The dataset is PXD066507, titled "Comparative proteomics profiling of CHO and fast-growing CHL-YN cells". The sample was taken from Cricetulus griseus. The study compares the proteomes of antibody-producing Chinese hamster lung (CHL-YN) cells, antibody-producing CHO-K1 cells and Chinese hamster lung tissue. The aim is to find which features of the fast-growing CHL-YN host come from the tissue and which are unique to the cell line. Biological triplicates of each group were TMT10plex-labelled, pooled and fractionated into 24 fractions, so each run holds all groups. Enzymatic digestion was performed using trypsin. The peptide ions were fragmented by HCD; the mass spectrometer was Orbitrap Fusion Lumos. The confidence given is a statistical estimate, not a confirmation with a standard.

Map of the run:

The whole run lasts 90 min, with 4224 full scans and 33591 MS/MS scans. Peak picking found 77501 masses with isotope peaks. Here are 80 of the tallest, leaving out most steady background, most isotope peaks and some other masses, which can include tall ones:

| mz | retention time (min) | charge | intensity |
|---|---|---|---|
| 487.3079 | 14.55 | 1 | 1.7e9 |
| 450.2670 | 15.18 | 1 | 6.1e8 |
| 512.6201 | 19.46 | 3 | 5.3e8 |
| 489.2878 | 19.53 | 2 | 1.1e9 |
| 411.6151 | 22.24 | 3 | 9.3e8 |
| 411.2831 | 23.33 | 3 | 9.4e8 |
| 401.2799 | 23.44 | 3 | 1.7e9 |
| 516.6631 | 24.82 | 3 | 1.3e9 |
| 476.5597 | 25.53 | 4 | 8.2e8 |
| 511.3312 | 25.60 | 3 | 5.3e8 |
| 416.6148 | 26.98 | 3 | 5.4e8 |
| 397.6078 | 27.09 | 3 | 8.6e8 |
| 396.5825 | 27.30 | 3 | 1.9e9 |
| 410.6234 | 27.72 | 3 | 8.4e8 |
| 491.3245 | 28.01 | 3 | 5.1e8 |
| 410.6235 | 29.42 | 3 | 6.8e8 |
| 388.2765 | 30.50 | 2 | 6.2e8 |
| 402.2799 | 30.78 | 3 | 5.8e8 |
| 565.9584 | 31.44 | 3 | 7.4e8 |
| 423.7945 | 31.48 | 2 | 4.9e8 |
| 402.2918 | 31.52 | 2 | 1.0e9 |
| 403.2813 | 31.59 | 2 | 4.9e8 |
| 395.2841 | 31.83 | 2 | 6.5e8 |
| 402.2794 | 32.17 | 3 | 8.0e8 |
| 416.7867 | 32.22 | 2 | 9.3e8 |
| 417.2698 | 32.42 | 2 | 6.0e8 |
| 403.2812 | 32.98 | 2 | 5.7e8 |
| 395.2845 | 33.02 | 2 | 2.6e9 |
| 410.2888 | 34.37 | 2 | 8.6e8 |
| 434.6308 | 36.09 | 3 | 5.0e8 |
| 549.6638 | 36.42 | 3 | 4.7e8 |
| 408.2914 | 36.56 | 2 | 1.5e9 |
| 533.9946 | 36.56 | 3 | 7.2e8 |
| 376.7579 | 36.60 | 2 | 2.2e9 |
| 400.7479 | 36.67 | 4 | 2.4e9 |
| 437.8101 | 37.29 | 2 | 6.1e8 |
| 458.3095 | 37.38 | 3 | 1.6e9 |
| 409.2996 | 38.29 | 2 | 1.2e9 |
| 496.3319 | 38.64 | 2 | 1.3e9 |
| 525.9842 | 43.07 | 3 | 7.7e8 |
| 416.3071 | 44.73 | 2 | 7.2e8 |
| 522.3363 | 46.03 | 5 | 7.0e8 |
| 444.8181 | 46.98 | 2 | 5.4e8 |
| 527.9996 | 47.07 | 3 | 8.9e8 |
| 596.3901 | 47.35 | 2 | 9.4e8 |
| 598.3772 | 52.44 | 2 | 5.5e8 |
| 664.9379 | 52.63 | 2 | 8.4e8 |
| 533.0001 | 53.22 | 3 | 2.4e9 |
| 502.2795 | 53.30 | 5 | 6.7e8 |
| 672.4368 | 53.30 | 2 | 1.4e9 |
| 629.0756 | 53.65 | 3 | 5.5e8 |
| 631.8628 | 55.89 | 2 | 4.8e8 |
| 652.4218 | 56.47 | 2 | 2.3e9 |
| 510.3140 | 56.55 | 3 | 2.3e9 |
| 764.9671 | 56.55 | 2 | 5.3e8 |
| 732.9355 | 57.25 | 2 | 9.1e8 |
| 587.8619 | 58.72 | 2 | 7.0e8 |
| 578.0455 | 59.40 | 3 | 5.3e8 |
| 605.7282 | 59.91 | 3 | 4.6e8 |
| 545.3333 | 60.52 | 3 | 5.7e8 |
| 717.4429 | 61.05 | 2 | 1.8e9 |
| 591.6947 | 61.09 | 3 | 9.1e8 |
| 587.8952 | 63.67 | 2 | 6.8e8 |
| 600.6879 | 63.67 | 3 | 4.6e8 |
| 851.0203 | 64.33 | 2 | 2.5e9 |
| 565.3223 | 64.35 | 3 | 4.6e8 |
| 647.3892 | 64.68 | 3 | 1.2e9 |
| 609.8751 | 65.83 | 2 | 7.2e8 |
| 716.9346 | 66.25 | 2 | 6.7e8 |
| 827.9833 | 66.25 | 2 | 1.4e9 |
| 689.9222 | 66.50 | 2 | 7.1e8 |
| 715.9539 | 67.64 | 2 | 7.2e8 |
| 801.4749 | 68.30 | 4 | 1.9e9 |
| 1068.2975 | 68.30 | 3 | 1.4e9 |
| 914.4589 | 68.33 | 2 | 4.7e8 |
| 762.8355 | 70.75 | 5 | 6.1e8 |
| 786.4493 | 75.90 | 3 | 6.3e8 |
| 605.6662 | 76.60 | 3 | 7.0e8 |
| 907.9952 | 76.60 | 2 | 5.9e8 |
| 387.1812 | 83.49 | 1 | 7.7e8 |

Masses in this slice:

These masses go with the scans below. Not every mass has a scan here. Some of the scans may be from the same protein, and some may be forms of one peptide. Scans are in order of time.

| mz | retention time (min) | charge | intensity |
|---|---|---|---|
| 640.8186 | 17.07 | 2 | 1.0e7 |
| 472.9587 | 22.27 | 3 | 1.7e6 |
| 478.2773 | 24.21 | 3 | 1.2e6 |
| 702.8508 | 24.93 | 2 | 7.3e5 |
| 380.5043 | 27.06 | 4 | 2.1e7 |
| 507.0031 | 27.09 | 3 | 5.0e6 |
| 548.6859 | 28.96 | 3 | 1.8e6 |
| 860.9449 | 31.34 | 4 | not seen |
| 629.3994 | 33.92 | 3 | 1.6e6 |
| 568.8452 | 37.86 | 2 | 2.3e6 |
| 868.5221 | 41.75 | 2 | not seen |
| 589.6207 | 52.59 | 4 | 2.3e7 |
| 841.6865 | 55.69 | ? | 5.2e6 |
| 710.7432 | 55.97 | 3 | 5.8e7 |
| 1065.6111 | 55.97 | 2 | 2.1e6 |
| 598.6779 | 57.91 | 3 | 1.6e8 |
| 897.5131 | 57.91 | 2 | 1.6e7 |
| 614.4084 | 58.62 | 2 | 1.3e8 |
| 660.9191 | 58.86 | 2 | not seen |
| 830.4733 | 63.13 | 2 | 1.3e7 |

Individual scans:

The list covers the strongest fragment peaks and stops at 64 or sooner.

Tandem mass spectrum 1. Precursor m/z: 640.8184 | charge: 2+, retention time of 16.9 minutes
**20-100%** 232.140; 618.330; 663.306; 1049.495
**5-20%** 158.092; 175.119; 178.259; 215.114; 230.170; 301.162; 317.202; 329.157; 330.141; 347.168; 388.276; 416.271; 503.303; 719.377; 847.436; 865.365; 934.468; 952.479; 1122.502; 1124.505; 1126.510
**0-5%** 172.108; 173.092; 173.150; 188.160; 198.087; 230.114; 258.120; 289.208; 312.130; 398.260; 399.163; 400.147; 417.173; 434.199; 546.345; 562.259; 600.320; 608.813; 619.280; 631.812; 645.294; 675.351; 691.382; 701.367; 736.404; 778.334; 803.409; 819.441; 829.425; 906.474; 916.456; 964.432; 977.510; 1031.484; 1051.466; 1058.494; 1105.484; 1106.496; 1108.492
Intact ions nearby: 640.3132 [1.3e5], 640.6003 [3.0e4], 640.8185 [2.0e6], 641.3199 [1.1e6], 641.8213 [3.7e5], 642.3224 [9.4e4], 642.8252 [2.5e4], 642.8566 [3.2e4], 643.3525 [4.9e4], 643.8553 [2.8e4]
Best candidate: [+229.1629]-SVSDTQSN[+0.9840]GR
Estimated confidence: high
Source protein: Sterol O-acyltransferase 1 (SOAT1, Q60457)
Ion assignments: [(158.092, "y1-NH3"), (175.119, "y1"), (215.114, "y2-NH3"), (230.114, "internal TQ"), (230.170, "whole tag"), (232.140, "y2"), (289.208, "a1"), (317.202, "b1"), (329.157, "y3-H2O"), (330.141, "y3-NH3"), (347.168, "y3"), (388.276, "a2"), (398.260, "b2-H2O"), (416.271, "b2"), (417.173, "y4-NH3"), (434.199, "y4"), (503.303, "b3"), (562.259, "y5"), (600.320, "b4-H2O"), (618.330, "b4"), (631.812, "precursor-H2O++"), (645.294, "y6-H2O"), (663.306, "y6"), (691.382, "a5"), (701.367, "b5-H2O"), (719.377, "b5"), (778.334, "y7"), (819.441, "a6"), (829.425, "b6-H2O"), (847.436, "b6"), (865.365, "y8"), (906.474, "a7"), (916.456, "b7-H2O"), (934.468, "b7"), (964.432, "y9"), (1031.484, "b8-H2O"), (1049.495, "b8")]

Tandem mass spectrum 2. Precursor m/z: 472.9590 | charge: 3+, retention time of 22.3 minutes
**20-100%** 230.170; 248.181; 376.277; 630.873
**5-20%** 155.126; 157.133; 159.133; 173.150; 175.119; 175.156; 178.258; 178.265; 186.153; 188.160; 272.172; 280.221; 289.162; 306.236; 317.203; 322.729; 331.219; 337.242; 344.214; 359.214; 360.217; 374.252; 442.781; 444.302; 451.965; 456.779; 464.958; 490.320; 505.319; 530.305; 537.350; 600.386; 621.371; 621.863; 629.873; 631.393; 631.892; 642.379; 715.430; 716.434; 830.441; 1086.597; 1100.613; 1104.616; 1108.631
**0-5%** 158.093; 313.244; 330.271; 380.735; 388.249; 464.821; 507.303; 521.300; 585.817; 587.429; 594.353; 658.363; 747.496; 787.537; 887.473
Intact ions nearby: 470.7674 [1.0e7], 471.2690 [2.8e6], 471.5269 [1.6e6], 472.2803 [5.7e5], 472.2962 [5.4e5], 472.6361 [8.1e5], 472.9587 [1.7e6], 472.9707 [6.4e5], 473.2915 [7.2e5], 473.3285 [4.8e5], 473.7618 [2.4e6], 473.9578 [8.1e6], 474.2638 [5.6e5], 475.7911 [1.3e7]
Best candidate: not identified

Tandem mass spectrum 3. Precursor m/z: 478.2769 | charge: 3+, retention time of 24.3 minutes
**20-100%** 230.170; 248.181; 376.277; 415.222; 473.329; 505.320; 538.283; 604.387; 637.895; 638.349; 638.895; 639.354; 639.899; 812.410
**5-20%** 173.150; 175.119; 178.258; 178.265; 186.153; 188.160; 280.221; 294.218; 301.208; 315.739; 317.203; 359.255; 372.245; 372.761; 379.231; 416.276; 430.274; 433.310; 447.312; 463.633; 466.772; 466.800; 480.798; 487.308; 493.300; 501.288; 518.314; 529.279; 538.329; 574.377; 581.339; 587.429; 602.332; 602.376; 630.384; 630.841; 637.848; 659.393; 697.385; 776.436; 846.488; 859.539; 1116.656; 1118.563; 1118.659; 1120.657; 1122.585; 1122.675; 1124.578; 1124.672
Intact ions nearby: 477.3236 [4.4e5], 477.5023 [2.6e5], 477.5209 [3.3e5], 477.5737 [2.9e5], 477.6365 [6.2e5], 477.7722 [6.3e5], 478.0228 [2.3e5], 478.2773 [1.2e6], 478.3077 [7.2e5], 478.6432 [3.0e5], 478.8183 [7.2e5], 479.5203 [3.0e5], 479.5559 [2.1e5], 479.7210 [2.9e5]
Best candidate: [+229.1629]-AAERGDVEK[+229.1629]
Estimated confidence: high
Source protein: Uveal autoantigen with coiled-coil domains and ankyrin repeats (Uaca, A0A8C2L8F7)
Ion assignments: [(230.170, "whole tag"), (301.208, "b1"), (372.245, "b2"), (376.277, "y1"), (415.222, "b6++"), (466.772, "y6++"), (487.308, "y2-H2O"), (501.288, "b3"), (505.320, "y2"), (529.279, "b8++"), (604.387, "y3"), (697.385, "b5-NH3"), (776.436, "y5"), (812.410, "b6-NH3")]

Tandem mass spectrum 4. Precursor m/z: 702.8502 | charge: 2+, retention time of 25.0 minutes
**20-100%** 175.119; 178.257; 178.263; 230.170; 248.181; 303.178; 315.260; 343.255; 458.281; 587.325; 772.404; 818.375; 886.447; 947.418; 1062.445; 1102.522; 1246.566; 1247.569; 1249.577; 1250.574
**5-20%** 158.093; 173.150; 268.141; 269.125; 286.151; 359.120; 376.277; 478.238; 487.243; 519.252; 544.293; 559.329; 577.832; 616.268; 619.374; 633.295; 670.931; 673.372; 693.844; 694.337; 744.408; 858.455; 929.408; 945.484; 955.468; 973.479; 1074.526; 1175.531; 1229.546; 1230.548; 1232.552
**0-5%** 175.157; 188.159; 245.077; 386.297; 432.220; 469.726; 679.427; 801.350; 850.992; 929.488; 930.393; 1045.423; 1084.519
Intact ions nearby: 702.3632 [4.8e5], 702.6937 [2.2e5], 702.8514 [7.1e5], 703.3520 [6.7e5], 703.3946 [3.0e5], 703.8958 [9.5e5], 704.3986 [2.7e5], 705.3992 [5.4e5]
Best candidate: [+229.1629]-IDENANSEQR
Estimated confidence: high
Source protein: E1A-binding protein p400 (Ep400, A0A9J7G0W7)
Ion assignments: [(158.093, "y1-NH3"), (175.119, "y1"), (230.170, "whole tag"), (245.077, "internal DE"), (286.151, "y2-NH3"), (303.178, "y2"), (315.260, "a1"), (343.255, "b1"), (359.120, "internal DEN"), (432.220, "y3"), (458.281, "b2"), (519.252, "y4"), (559.329, "a3"), (587.325, "b3"), (616.268, "y5-NH3"), (633.295, "y5"), (693.844, "precursor-H2O++"), (694.337, "precursor-NH3++"), (744.408, "a5"), (772.404, "b5"), (801.350, "y7-NH3"), (818.375, "y7"), (858.455, "a6"), (886.447, "b6"), (929.408, "y8-H2O"), (930.393, "y8-NH3"), (945.484, "a7"), (947.418, "y8"), (955.468, "b7-H2O"), (973.479, "b7"), (1045.423, "y9-NH3"), (1062.445, "y9"), (1074.526, "a8"), (1084.519, "b8-H2O"), (1102.522, "b8")]

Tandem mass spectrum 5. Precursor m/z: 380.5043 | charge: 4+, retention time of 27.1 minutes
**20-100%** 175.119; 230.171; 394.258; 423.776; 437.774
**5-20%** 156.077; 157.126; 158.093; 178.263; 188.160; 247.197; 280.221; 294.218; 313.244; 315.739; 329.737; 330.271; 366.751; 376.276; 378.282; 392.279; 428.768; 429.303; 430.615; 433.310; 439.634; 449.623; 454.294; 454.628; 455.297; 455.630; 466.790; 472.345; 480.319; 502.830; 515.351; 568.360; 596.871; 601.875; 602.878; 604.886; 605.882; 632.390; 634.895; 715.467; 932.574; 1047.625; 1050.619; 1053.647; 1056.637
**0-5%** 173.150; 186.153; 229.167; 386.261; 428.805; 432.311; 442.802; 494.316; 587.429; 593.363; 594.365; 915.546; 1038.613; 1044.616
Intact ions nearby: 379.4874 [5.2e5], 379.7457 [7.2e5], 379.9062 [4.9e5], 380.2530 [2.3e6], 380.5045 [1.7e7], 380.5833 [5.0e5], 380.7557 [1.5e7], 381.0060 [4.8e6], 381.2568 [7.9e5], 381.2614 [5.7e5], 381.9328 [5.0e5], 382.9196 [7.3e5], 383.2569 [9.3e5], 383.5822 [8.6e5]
Best candidate: [+229.1629]-K[+229.1629]AESLK[+229.1629]R
Estimated confidence: high
Source protein: Alanine--tRNA ligase (Aars1, G3IG23)
Ion assignments: [(158.093, "y1-NH3"), (175.119, "y1"), (230.171, "whole tag"), (294.218, "b1++"), (329.737, "b2++"), (366.751, "y4++"), (394.258, "b3++"), (428.768, "b4-H2O++"), (437.774, "b4++"), (466.790, "y6++"), (494.316, "b5++"), (515.351, "y2-NH3"), (587.429, "b1"), (715.467, "y4-NH3"), (915.546, "y6-NH3"), (932.574, "y6")]

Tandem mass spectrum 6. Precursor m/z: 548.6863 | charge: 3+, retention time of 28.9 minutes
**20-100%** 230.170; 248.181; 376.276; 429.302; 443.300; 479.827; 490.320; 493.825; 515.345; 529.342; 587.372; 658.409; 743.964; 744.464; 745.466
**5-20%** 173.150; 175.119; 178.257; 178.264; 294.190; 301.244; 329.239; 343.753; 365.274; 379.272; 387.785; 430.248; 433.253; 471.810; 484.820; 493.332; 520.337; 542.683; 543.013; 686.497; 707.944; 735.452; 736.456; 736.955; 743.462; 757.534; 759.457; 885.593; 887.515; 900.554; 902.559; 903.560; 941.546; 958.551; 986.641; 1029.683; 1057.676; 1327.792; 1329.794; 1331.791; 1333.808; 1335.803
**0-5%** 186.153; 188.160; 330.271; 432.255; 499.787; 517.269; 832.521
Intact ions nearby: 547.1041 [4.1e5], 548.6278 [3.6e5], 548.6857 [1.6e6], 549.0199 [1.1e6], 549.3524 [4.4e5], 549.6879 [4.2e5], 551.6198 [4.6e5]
Best candidate: [+229.1629]-VK[+229.1629]AQTAPNK[+229.1629]
Estimated confidence: high
Source protein: Alanine--tRNA ligase (Aars1, G3IG23)
Ion assignments: [(230.170, "whole tag"), (294.190, "y3++"), (301.244, "a1"), (329.239, "b1"), (343.753, "b2++"), (376.276, "y1"), (379.272, "b3++"), (429.302, "internal K[+229.1629]A"), (443.300, "b4++"), (484.820, "b5-H2O++"), (490.320, "y2"), (493.825, "b5++"), (520.337, "b6-H2O++"), (529.342, "b6++"), (542.683, "precursor-H2O+++"), (543.013, "precursor-NH3+++"), (587.372, "y3"), (658.409, "y4"), (686.497, "b2"), (757.534, "b3"), (759.457, "y5"), (885.593, "b4"), (887.515, "y6"), (958.551, "y7"), (986.641, "b5"), (1029.683, "a6"), (1057.676, "b6")]

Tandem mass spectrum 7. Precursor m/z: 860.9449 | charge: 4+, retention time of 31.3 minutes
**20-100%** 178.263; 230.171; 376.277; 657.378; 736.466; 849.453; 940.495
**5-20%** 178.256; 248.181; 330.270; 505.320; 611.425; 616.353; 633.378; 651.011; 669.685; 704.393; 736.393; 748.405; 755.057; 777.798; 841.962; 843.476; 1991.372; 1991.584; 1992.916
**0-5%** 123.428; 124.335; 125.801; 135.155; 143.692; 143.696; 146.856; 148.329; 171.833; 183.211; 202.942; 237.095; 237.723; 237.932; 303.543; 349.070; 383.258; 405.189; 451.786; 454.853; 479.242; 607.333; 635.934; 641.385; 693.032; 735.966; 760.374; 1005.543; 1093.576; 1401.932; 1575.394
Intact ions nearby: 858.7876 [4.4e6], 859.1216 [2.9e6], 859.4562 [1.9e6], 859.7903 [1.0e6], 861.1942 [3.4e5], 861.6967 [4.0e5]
Best candidate: [+42.0106]-AADK[+229.1629]PADQGAEK[+229.1629]HEGAGQSSGVTDQEK[+229.1629]
Estimated confidence: fairly high
Source protein: CCR4-NOT transcription complex subunit 10 (Cnot10, A0A8C2N239)
Ion assignments: [(230.171, "whole tag"), (376.277, "y1"), (505.320, "y2"), (607.333, "b13+++"), (616.353, "y3-NH3"), (633.378, "y3"), (641.385, "internal ADK[+229.1629]P"), (657.378, "b4"), (693.032, "b16+++"), (748.405, "y4"), (841.962, "b12++"), (849.453, "y5"), (940.495, "b7"), (1005.543, "y7")]

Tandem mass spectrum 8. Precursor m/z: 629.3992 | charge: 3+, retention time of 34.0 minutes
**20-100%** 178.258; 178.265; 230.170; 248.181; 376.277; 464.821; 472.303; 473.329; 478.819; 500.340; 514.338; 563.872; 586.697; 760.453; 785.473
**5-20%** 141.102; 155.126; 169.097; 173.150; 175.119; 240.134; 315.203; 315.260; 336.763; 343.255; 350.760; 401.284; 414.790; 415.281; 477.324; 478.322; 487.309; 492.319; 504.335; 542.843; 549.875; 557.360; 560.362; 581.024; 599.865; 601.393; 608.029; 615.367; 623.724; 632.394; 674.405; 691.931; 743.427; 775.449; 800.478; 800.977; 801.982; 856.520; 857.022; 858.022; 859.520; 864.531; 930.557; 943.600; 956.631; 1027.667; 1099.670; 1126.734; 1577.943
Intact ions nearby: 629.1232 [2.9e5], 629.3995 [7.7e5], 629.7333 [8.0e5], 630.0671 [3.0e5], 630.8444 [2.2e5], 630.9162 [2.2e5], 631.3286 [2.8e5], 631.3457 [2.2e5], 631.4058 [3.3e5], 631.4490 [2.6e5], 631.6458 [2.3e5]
Best candidate: [+229.1629]-LK[+229.1629]QQAVQQQK[+229.1629]
Estimated confidence: high
Source protein: E1A-binding protein p400 (Ep400, A0A9J7G0W7)
Ion assignments: [(230.170, "whole tag"), (315.260, "a1"), (343.255, "b1"), (350.760, "b2++"), (376.277, "y1"), (414.790, "b3++"), (478.819, "b4++"), (487.309, "y2-NH3"), (504.335, "y2"), (514.338, "b5++"), (563.872, "b6++"), (615.367, "y3-NH3"), (623.724, "precursor-NH3+++"), (632.394, "y3"), (691.931, "b8++"), (743.427, "y4-NH3"), (760.453, "y4"), (859.520, "y5"), (930.557, "y6"), (943.600, "precursor++"), (956.631, "b4"), (1027.667, "b5"), (1126.734, "b6")]

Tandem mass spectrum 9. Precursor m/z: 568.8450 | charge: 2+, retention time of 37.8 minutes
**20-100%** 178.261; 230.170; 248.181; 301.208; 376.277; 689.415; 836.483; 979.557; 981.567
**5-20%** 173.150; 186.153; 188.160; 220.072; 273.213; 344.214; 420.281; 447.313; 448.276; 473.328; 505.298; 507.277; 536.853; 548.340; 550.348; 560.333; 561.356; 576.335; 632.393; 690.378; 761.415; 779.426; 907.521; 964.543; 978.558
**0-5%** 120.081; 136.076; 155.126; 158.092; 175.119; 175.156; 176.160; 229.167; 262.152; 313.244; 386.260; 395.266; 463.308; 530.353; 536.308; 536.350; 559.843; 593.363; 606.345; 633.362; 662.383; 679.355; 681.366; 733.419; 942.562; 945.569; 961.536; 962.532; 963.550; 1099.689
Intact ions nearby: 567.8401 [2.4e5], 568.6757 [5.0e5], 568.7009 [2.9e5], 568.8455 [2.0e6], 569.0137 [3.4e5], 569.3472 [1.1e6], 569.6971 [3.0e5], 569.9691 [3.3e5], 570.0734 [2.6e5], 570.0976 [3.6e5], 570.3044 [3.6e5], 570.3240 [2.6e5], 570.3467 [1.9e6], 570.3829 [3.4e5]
Best candidate: [+229.1629]-AFGANAK[+229.1629]
Estimated confidence: high
Source protein: Glycogenin-1 (Gyg1, G3I0U4)
Ion assignments: [(120.081, "immonium F"), (230.170, "whole tag"), (273.213, "a1"), (301.208, "b1"), (376.277, "y1"), (420.281, "a2"), (447.313, "y2"), (448.276, "b2"), (505.298, "b3"), (548.340, "a4"), (559.843, "precursor-H2O++"), (560.333, "precursor-NH3++"), (561.356, "y3"), (576.335, "b4"), (632.393, "y4"), (662.383, "a5"), (689.415, "y5"), (690.378, "b5"), (733.419, "a6"), (761.415, "b6"), (836.483, "y6")]

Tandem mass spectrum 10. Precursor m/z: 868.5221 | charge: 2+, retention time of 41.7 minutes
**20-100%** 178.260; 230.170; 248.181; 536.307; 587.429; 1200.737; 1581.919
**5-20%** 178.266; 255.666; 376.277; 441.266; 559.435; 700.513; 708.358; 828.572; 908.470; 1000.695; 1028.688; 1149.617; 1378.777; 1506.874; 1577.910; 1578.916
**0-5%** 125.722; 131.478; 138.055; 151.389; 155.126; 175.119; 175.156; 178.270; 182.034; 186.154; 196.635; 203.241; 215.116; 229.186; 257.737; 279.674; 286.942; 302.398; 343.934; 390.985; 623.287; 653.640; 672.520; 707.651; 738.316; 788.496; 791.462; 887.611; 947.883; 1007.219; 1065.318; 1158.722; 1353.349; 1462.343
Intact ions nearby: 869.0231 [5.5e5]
Best candidate: [+229.1629]-K[+229.1629]IQSLGDC[+57.0215]K[+229.1629]
Estimated confidence: high
Source protein: Alanine--tRNA ligase (Aars1, G3IG23)
Ion assignments: [(230.170, "whole tag"), (376.277, "y1"), (536.307, "y2"), (559.435, "a1"), (587.429, "b1"), (672.520, "a2"), (700.513, "b2"), (708.358, "y4"), (828.572, "b3"), (908.470, "y6"), (1000.695, "a5"), (1028.688, "b5"), (1149.617, "y8"), (1200.737, "b7")]

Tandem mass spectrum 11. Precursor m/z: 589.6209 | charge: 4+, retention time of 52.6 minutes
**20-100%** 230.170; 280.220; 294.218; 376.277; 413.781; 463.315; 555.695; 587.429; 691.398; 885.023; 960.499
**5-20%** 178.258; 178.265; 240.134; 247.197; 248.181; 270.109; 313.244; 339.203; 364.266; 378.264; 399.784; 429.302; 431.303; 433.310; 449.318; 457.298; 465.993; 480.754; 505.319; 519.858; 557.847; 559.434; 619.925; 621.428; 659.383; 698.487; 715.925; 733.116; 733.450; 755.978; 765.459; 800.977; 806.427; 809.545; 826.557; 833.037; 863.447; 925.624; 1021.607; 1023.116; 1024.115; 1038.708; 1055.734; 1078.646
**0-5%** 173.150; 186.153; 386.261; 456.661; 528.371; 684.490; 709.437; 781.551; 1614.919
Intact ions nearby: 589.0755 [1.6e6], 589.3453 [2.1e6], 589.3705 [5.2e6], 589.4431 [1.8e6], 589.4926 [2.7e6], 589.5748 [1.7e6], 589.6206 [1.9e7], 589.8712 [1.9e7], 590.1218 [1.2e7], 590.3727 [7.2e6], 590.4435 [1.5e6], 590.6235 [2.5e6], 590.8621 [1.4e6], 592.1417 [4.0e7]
Best candidate: [+229.1629]-K[+229.1629]PAAVLK[+229.1629]PGDWEK[+229.1629]
Estimated confidence: high
Source protein: 5'-3' exoribonuclease (Xrn2, A0A9J7JRX3)
Ion assignments: [(230.170, "whole tag"), (240.134, "internal PAA"), (270.109, "internal PGD"), (294.218, "b1++"), (339.203, "internal PAAV"), (376.277, "y1"), (378.264, "b3++"), (413.781, "b4++"), (463.315, "b5++"), (465.993, "b7+++"), (480.754, "y6++"), (505.319, "y2"), (519.858, "b6++"), (555.695, "b10+++"), (559.434, "a1"), (587.429, "b1"), (659.383, "y7++"), (691.398, "y3"), (698.487, "b7++"), (715.925, "y8++"), (765.459, "y9++"), (800.977, "y10++"), (806.427, "y4"), (809.545, "internal PAAVLK[+229.1629]"), (826.557, "b4"), (833.037, "b10++"), (863.447, "y5"), (885.023, "y12++"), (925.624, "b5"), (960.499, "y6"), (1038.708, "b6")]

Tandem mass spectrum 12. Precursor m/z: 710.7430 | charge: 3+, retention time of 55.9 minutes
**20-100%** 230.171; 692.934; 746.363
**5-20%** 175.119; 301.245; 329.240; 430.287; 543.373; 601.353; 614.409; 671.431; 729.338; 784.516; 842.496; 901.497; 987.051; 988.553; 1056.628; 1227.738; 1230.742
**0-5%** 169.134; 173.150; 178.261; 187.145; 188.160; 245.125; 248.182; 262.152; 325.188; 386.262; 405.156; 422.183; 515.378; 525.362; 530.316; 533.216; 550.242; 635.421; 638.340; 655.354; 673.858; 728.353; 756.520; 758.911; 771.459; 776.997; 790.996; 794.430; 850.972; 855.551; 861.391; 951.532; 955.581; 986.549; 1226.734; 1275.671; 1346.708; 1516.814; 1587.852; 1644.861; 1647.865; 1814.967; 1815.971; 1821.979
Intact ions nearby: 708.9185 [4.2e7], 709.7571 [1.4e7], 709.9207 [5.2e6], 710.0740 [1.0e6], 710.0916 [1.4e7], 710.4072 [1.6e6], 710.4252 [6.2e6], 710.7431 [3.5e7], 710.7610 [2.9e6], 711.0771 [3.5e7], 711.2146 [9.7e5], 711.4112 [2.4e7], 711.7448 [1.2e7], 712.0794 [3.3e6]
Best candidate: [+229.1629]-VTIAGLAGK[+229.1629]DPVQC[+57.0215]SR
Estimated confidence: high
Source protein: protein deglycase (Park7, G3IEU2)
Ion assignments: [(175.119, "y1"), (230.171, "whole tag"), (245.125, "y2-NH3"), (262.152, "y2"), (301.245, "a1"), (325.188, "internal PVQ"), (329.240, "b1"), (405.156, "y3-NH3"), (422.183, "y3"), (430.287, "b2"), (515.378, "a3"), (525.362, "b3-H2O"), (530.316, "internal GK[+229.1629]D"), (533.216, "y4-NH3"), (543.373, "b3"), (550.242, "y4"), (601.353, "internal AGK[+229.1629]D"), (614.409, "b4"), (635.421, "b9++"), (638.340, "y9++"), (671.431, "b5"), (673.858, "y10++"), (692.934, "b10++"), (728.353, "y6-H2O"), (729.338, "y6-NH3"), (746.363, "y6"), (756.520, "a6"), (758.911, "y12++"), (784.516, "b6"), (790.996, "b12++"), (794.430, "y13++"), (850.972, "y14++"), (855.551, "b7"), (861.391, "y7"), (901.497, "y15++"), (1275.671, "y9"), (1346.708, "y10"), (1516.814, "y12"), (1587.852, "y13")]

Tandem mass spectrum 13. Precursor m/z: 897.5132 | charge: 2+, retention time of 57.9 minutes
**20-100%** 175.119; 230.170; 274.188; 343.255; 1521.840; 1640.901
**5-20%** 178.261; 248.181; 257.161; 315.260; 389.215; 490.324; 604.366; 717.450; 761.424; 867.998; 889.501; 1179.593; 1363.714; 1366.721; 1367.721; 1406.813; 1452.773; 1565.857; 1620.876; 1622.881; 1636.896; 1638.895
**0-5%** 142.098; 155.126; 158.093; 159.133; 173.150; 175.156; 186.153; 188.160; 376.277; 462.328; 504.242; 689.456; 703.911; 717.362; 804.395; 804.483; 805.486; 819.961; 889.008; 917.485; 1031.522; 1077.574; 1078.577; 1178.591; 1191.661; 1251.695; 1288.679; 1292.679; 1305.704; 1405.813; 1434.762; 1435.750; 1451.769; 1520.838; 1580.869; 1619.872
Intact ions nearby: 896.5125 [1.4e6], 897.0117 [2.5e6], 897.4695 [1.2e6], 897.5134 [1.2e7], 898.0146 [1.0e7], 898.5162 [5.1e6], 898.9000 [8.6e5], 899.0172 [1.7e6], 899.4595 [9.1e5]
Best candidate: [+229.1629]-LFNLSK[+229.1629]EDDVR
Estimated confidence: high
Source protein: 40S ribosomal protein S6 (Rps6, A0A9J7JG50)
Ion assignments: [(158.093, "y1-NH3"), (175.119, "y1"), (230.170, "whole tag"), (257.161, "y2-NH3"), (274.188, "y2"), (315.260, "a1"), (343.255, "b1"), (389.215, "y3"), (462.328, "a2"), (490.324, "b2"), (504.242, "y4"), (604.366, "b3"), (689.456, "a4"), (717.362, "internal K[+229.1629]EDD"), (717.450, "b4"), (804.483, "b5"), (1077.574, "y7"), (1078.577, "y7 M+1"), (1405.813, "b8"), (1451.769, "y10"), (1520.838, "b9")]

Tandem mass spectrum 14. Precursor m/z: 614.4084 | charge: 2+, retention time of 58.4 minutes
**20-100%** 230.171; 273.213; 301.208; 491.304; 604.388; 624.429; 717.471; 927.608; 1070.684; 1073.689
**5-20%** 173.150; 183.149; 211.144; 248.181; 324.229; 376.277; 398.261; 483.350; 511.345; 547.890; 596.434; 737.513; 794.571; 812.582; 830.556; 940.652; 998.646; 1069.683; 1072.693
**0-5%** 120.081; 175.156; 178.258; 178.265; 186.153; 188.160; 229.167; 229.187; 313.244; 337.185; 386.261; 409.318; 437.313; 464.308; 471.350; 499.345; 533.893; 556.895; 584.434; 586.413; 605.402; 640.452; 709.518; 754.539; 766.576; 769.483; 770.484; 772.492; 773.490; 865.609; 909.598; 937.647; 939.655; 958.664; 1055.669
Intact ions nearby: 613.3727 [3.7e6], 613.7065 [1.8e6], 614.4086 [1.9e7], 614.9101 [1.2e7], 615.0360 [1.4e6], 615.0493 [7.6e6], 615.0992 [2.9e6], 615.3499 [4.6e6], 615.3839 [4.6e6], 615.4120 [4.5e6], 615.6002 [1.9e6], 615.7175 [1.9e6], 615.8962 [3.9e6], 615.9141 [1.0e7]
Best candidate: [+229.1629]-APLLLK[+229.1629]D
Estimated confidence: high
Source protein: protein deglycase (Park7, G3IEU2)
Ion assignments: [(183.149, "internal PL-CO"), (211.144, "internal PL"), (230.171, "whole tag"), (273.213, "a1"), (301.208, "b1"), (324.229, "internal PLL"), (398.261, "b2"), (437.313, "internal PLLL"), (464.308, "y6++"), (471.350, "internal LK[+229.1629]"), (483.350, "a3"), (491.304, "y2"), (511.345, "b3"), (547.890, "b6++"), (584.434, "internal LLK[+229.1629]"), (596.434, "a4"), (604.388, "y3"), (605.402, "precursor-H2O++"), (624.429, "b4"), (709.518, "a5"), (717.471, "y4"), (737.513, "b5"), (794.571, "internal PLLLK[+229.1629]"), (830.556, "y5"), (909.598, "y6-H2O"), (927.608, "y6")]

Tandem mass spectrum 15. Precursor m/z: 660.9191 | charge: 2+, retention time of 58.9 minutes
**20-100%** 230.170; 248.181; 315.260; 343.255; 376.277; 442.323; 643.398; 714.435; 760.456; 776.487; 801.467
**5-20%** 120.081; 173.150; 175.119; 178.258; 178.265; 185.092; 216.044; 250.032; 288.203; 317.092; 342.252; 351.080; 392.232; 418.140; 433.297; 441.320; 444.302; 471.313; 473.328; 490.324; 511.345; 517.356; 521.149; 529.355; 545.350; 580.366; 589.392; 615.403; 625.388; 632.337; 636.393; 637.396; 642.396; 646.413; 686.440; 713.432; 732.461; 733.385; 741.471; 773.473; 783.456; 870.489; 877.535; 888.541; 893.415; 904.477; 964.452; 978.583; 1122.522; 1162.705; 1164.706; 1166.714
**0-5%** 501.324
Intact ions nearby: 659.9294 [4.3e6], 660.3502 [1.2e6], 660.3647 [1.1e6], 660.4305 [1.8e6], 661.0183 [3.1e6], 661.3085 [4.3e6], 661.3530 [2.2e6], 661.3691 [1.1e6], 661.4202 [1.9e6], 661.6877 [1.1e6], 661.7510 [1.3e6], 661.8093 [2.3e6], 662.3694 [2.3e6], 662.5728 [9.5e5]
Best candidate: [+229.1629]-LTTPVFGK[+229.1629]
Estimated confidence: high
Source protein: Lanosterol 14-alpha demethylase (LOC100762189, G3GXG4)
Ion assignments: [(120.081, "immonium F"), (230.170, "whole tag"), (315.260, "a1"), (343.255, "b1"), (376.277, "y1"), (433.297, "y2"), (444.302, "b2"), (517.356, "a3"), (545.350, "b3"), (580.366, "y3"), (741.471, "b5"), (776.487, "y5"), (877.535, "y6"), (888.541, "b6"), (978.583, "y7")]

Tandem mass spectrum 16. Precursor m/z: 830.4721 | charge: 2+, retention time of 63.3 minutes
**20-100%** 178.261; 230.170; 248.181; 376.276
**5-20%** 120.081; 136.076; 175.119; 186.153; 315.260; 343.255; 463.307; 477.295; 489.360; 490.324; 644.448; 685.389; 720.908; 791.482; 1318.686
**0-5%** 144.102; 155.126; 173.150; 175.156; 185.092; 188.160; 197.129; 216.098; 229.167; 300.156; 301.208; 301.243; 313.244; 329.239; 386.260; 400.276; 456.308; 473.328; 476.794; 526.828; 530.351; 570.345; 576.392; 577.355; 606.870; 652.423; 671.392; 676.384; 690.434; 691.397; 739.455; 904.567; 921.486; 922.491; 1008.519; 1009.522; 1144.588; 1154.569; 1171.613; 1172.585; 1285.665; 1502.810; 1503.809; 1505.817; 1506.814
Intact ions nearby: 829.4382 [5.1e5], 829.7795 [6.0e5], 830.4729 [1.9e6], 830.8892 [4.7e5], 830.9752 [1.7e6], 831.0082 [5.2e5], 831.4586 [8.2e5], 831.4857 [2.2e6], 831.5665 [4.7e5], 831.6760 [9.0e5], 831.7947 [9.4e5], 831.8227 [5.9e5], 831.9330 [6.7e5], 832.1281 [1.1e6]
Best candidate: [+229.1629]-IFSNTESYLK[+229.1629]
Estimated confidence: high
Source protein: Nuclear cap-binding protein subunit 1 (Ncbp1, A0A8C2MCE4)
Ion assignments: [(120.081, "immonium F"), (136.076, "immonium Y"), (230.170, "whole tag"), (315.260, "a1"), (343.255, "b1"), (376.276, "y1"), (489.360, "y2"), (490.324, "b2"), (577.355, "b3"), (652.423, "y3"), (691.397, "b4"), (739.455, "y4"), (921.486, "b6"), (922.491, "b6 M+1"), (1008.519, "b7"), (1009.522, "b7 M+1")]

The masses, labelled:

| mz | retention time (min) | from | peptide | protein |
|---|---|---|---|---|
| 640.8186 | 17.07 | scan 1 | [+229.1629]-SVSDTQSN[+0.9840]GR | SOAT1 |
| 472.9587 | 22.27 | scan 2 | not assigned | - |
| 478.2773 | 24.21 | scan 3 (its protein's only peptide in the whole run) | [+229.1629]-AAERGDVEK[+229.1629] | Uaca (rests on one peptide) |
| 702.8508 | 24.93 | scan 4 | [+229.1629]-IDENANSEQR | Ep400 |
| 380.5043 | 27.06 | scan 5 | [+229.1629]-K[+229.1629]AESLK[+229.1629]R | Aars1 |
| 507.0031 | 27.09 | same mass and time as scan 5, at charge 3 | [+229.1629]-K[+229.1629]AESLK[+229.1629]R | Aars1 |
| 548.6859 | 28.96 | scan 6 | [+229.1629]-VK[+229.1629]AQTAPNK[+229.1629] | Aars1 |
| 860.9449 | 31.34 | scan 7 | [+42.0106]-AADK[+229.1629]PADQGAEK[+229.1629]HEGAGQSSGVTDQEK[+229.1629] | Cnot10 |
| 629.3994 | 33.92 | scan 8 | [+229.1629]-LK[+229.1629]QQAVQQQK[+229.1629] | Ep400 |
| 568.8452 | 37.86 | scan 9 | [+229.1629]-AFGANAK[+229.1629] | Gyg1 |
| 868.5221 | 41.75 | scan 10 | [+229.1629]-K[+229.1629]IQSLGDC[+57.0215]K[+229.1629] | Aars1 |
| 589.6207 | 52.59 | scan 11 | [+229.1629]-K[+229.1629]PAAVLK[+229.1629]PGDWEK[+229.1629] | Xrn2 |
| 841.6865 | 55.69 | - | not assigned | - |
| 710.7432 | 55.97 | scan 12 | [+229.1629]-VTIAGLAGK[+229.1629]DPVQC[+57.0215]SR | Park7 |
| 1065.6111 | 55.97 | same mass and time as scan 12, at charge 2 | [+229.1629]-VTIAGLAGK[+229.1629]DPVQC[+57.0215]SR | Park7 |
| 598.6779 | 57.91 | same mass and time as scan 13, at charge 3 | [+229.1629]-LFNLSK[+229.1629]EDDVR | Rps6 |
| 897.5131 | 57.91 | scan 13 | [+229.1629]-LFNLSK[+229.1629]EDDVR | Rps6 |
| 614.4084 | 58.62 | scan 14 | [+229.1629]-APLLLK[+229.1629]D | Park7 |
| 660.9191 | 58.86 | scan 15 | [+229.1629]-LTTPVFGK[+229.1629] | Lanosterol 14-alpha demethylase (G3GXG4) |
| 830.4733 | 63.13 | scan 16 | [+229.1629]-IFSNTESYLK[+229.1629] | Ncbp1 |

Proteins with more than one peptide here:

- Scans 4 and 8: 2 peptides of E1A-binding protein p400 (Ep400, A0A9J7G0W7). These scans cover residues 1943-1952 and 2982-2991 of its 3172 residues.
- Scans 5, 6 and 10: 3 peptides of Alanine--tRNA ligase (Aars1, G3IG23). These scans cover residues 396-404, 766-772 and 781-789 of its 968 residues.
- Scans 12 and 14: 2 peptides of protein deglycase (Park7, G3IEU2). These scans cover residues 33-48 and 183-189 of its 189 residues.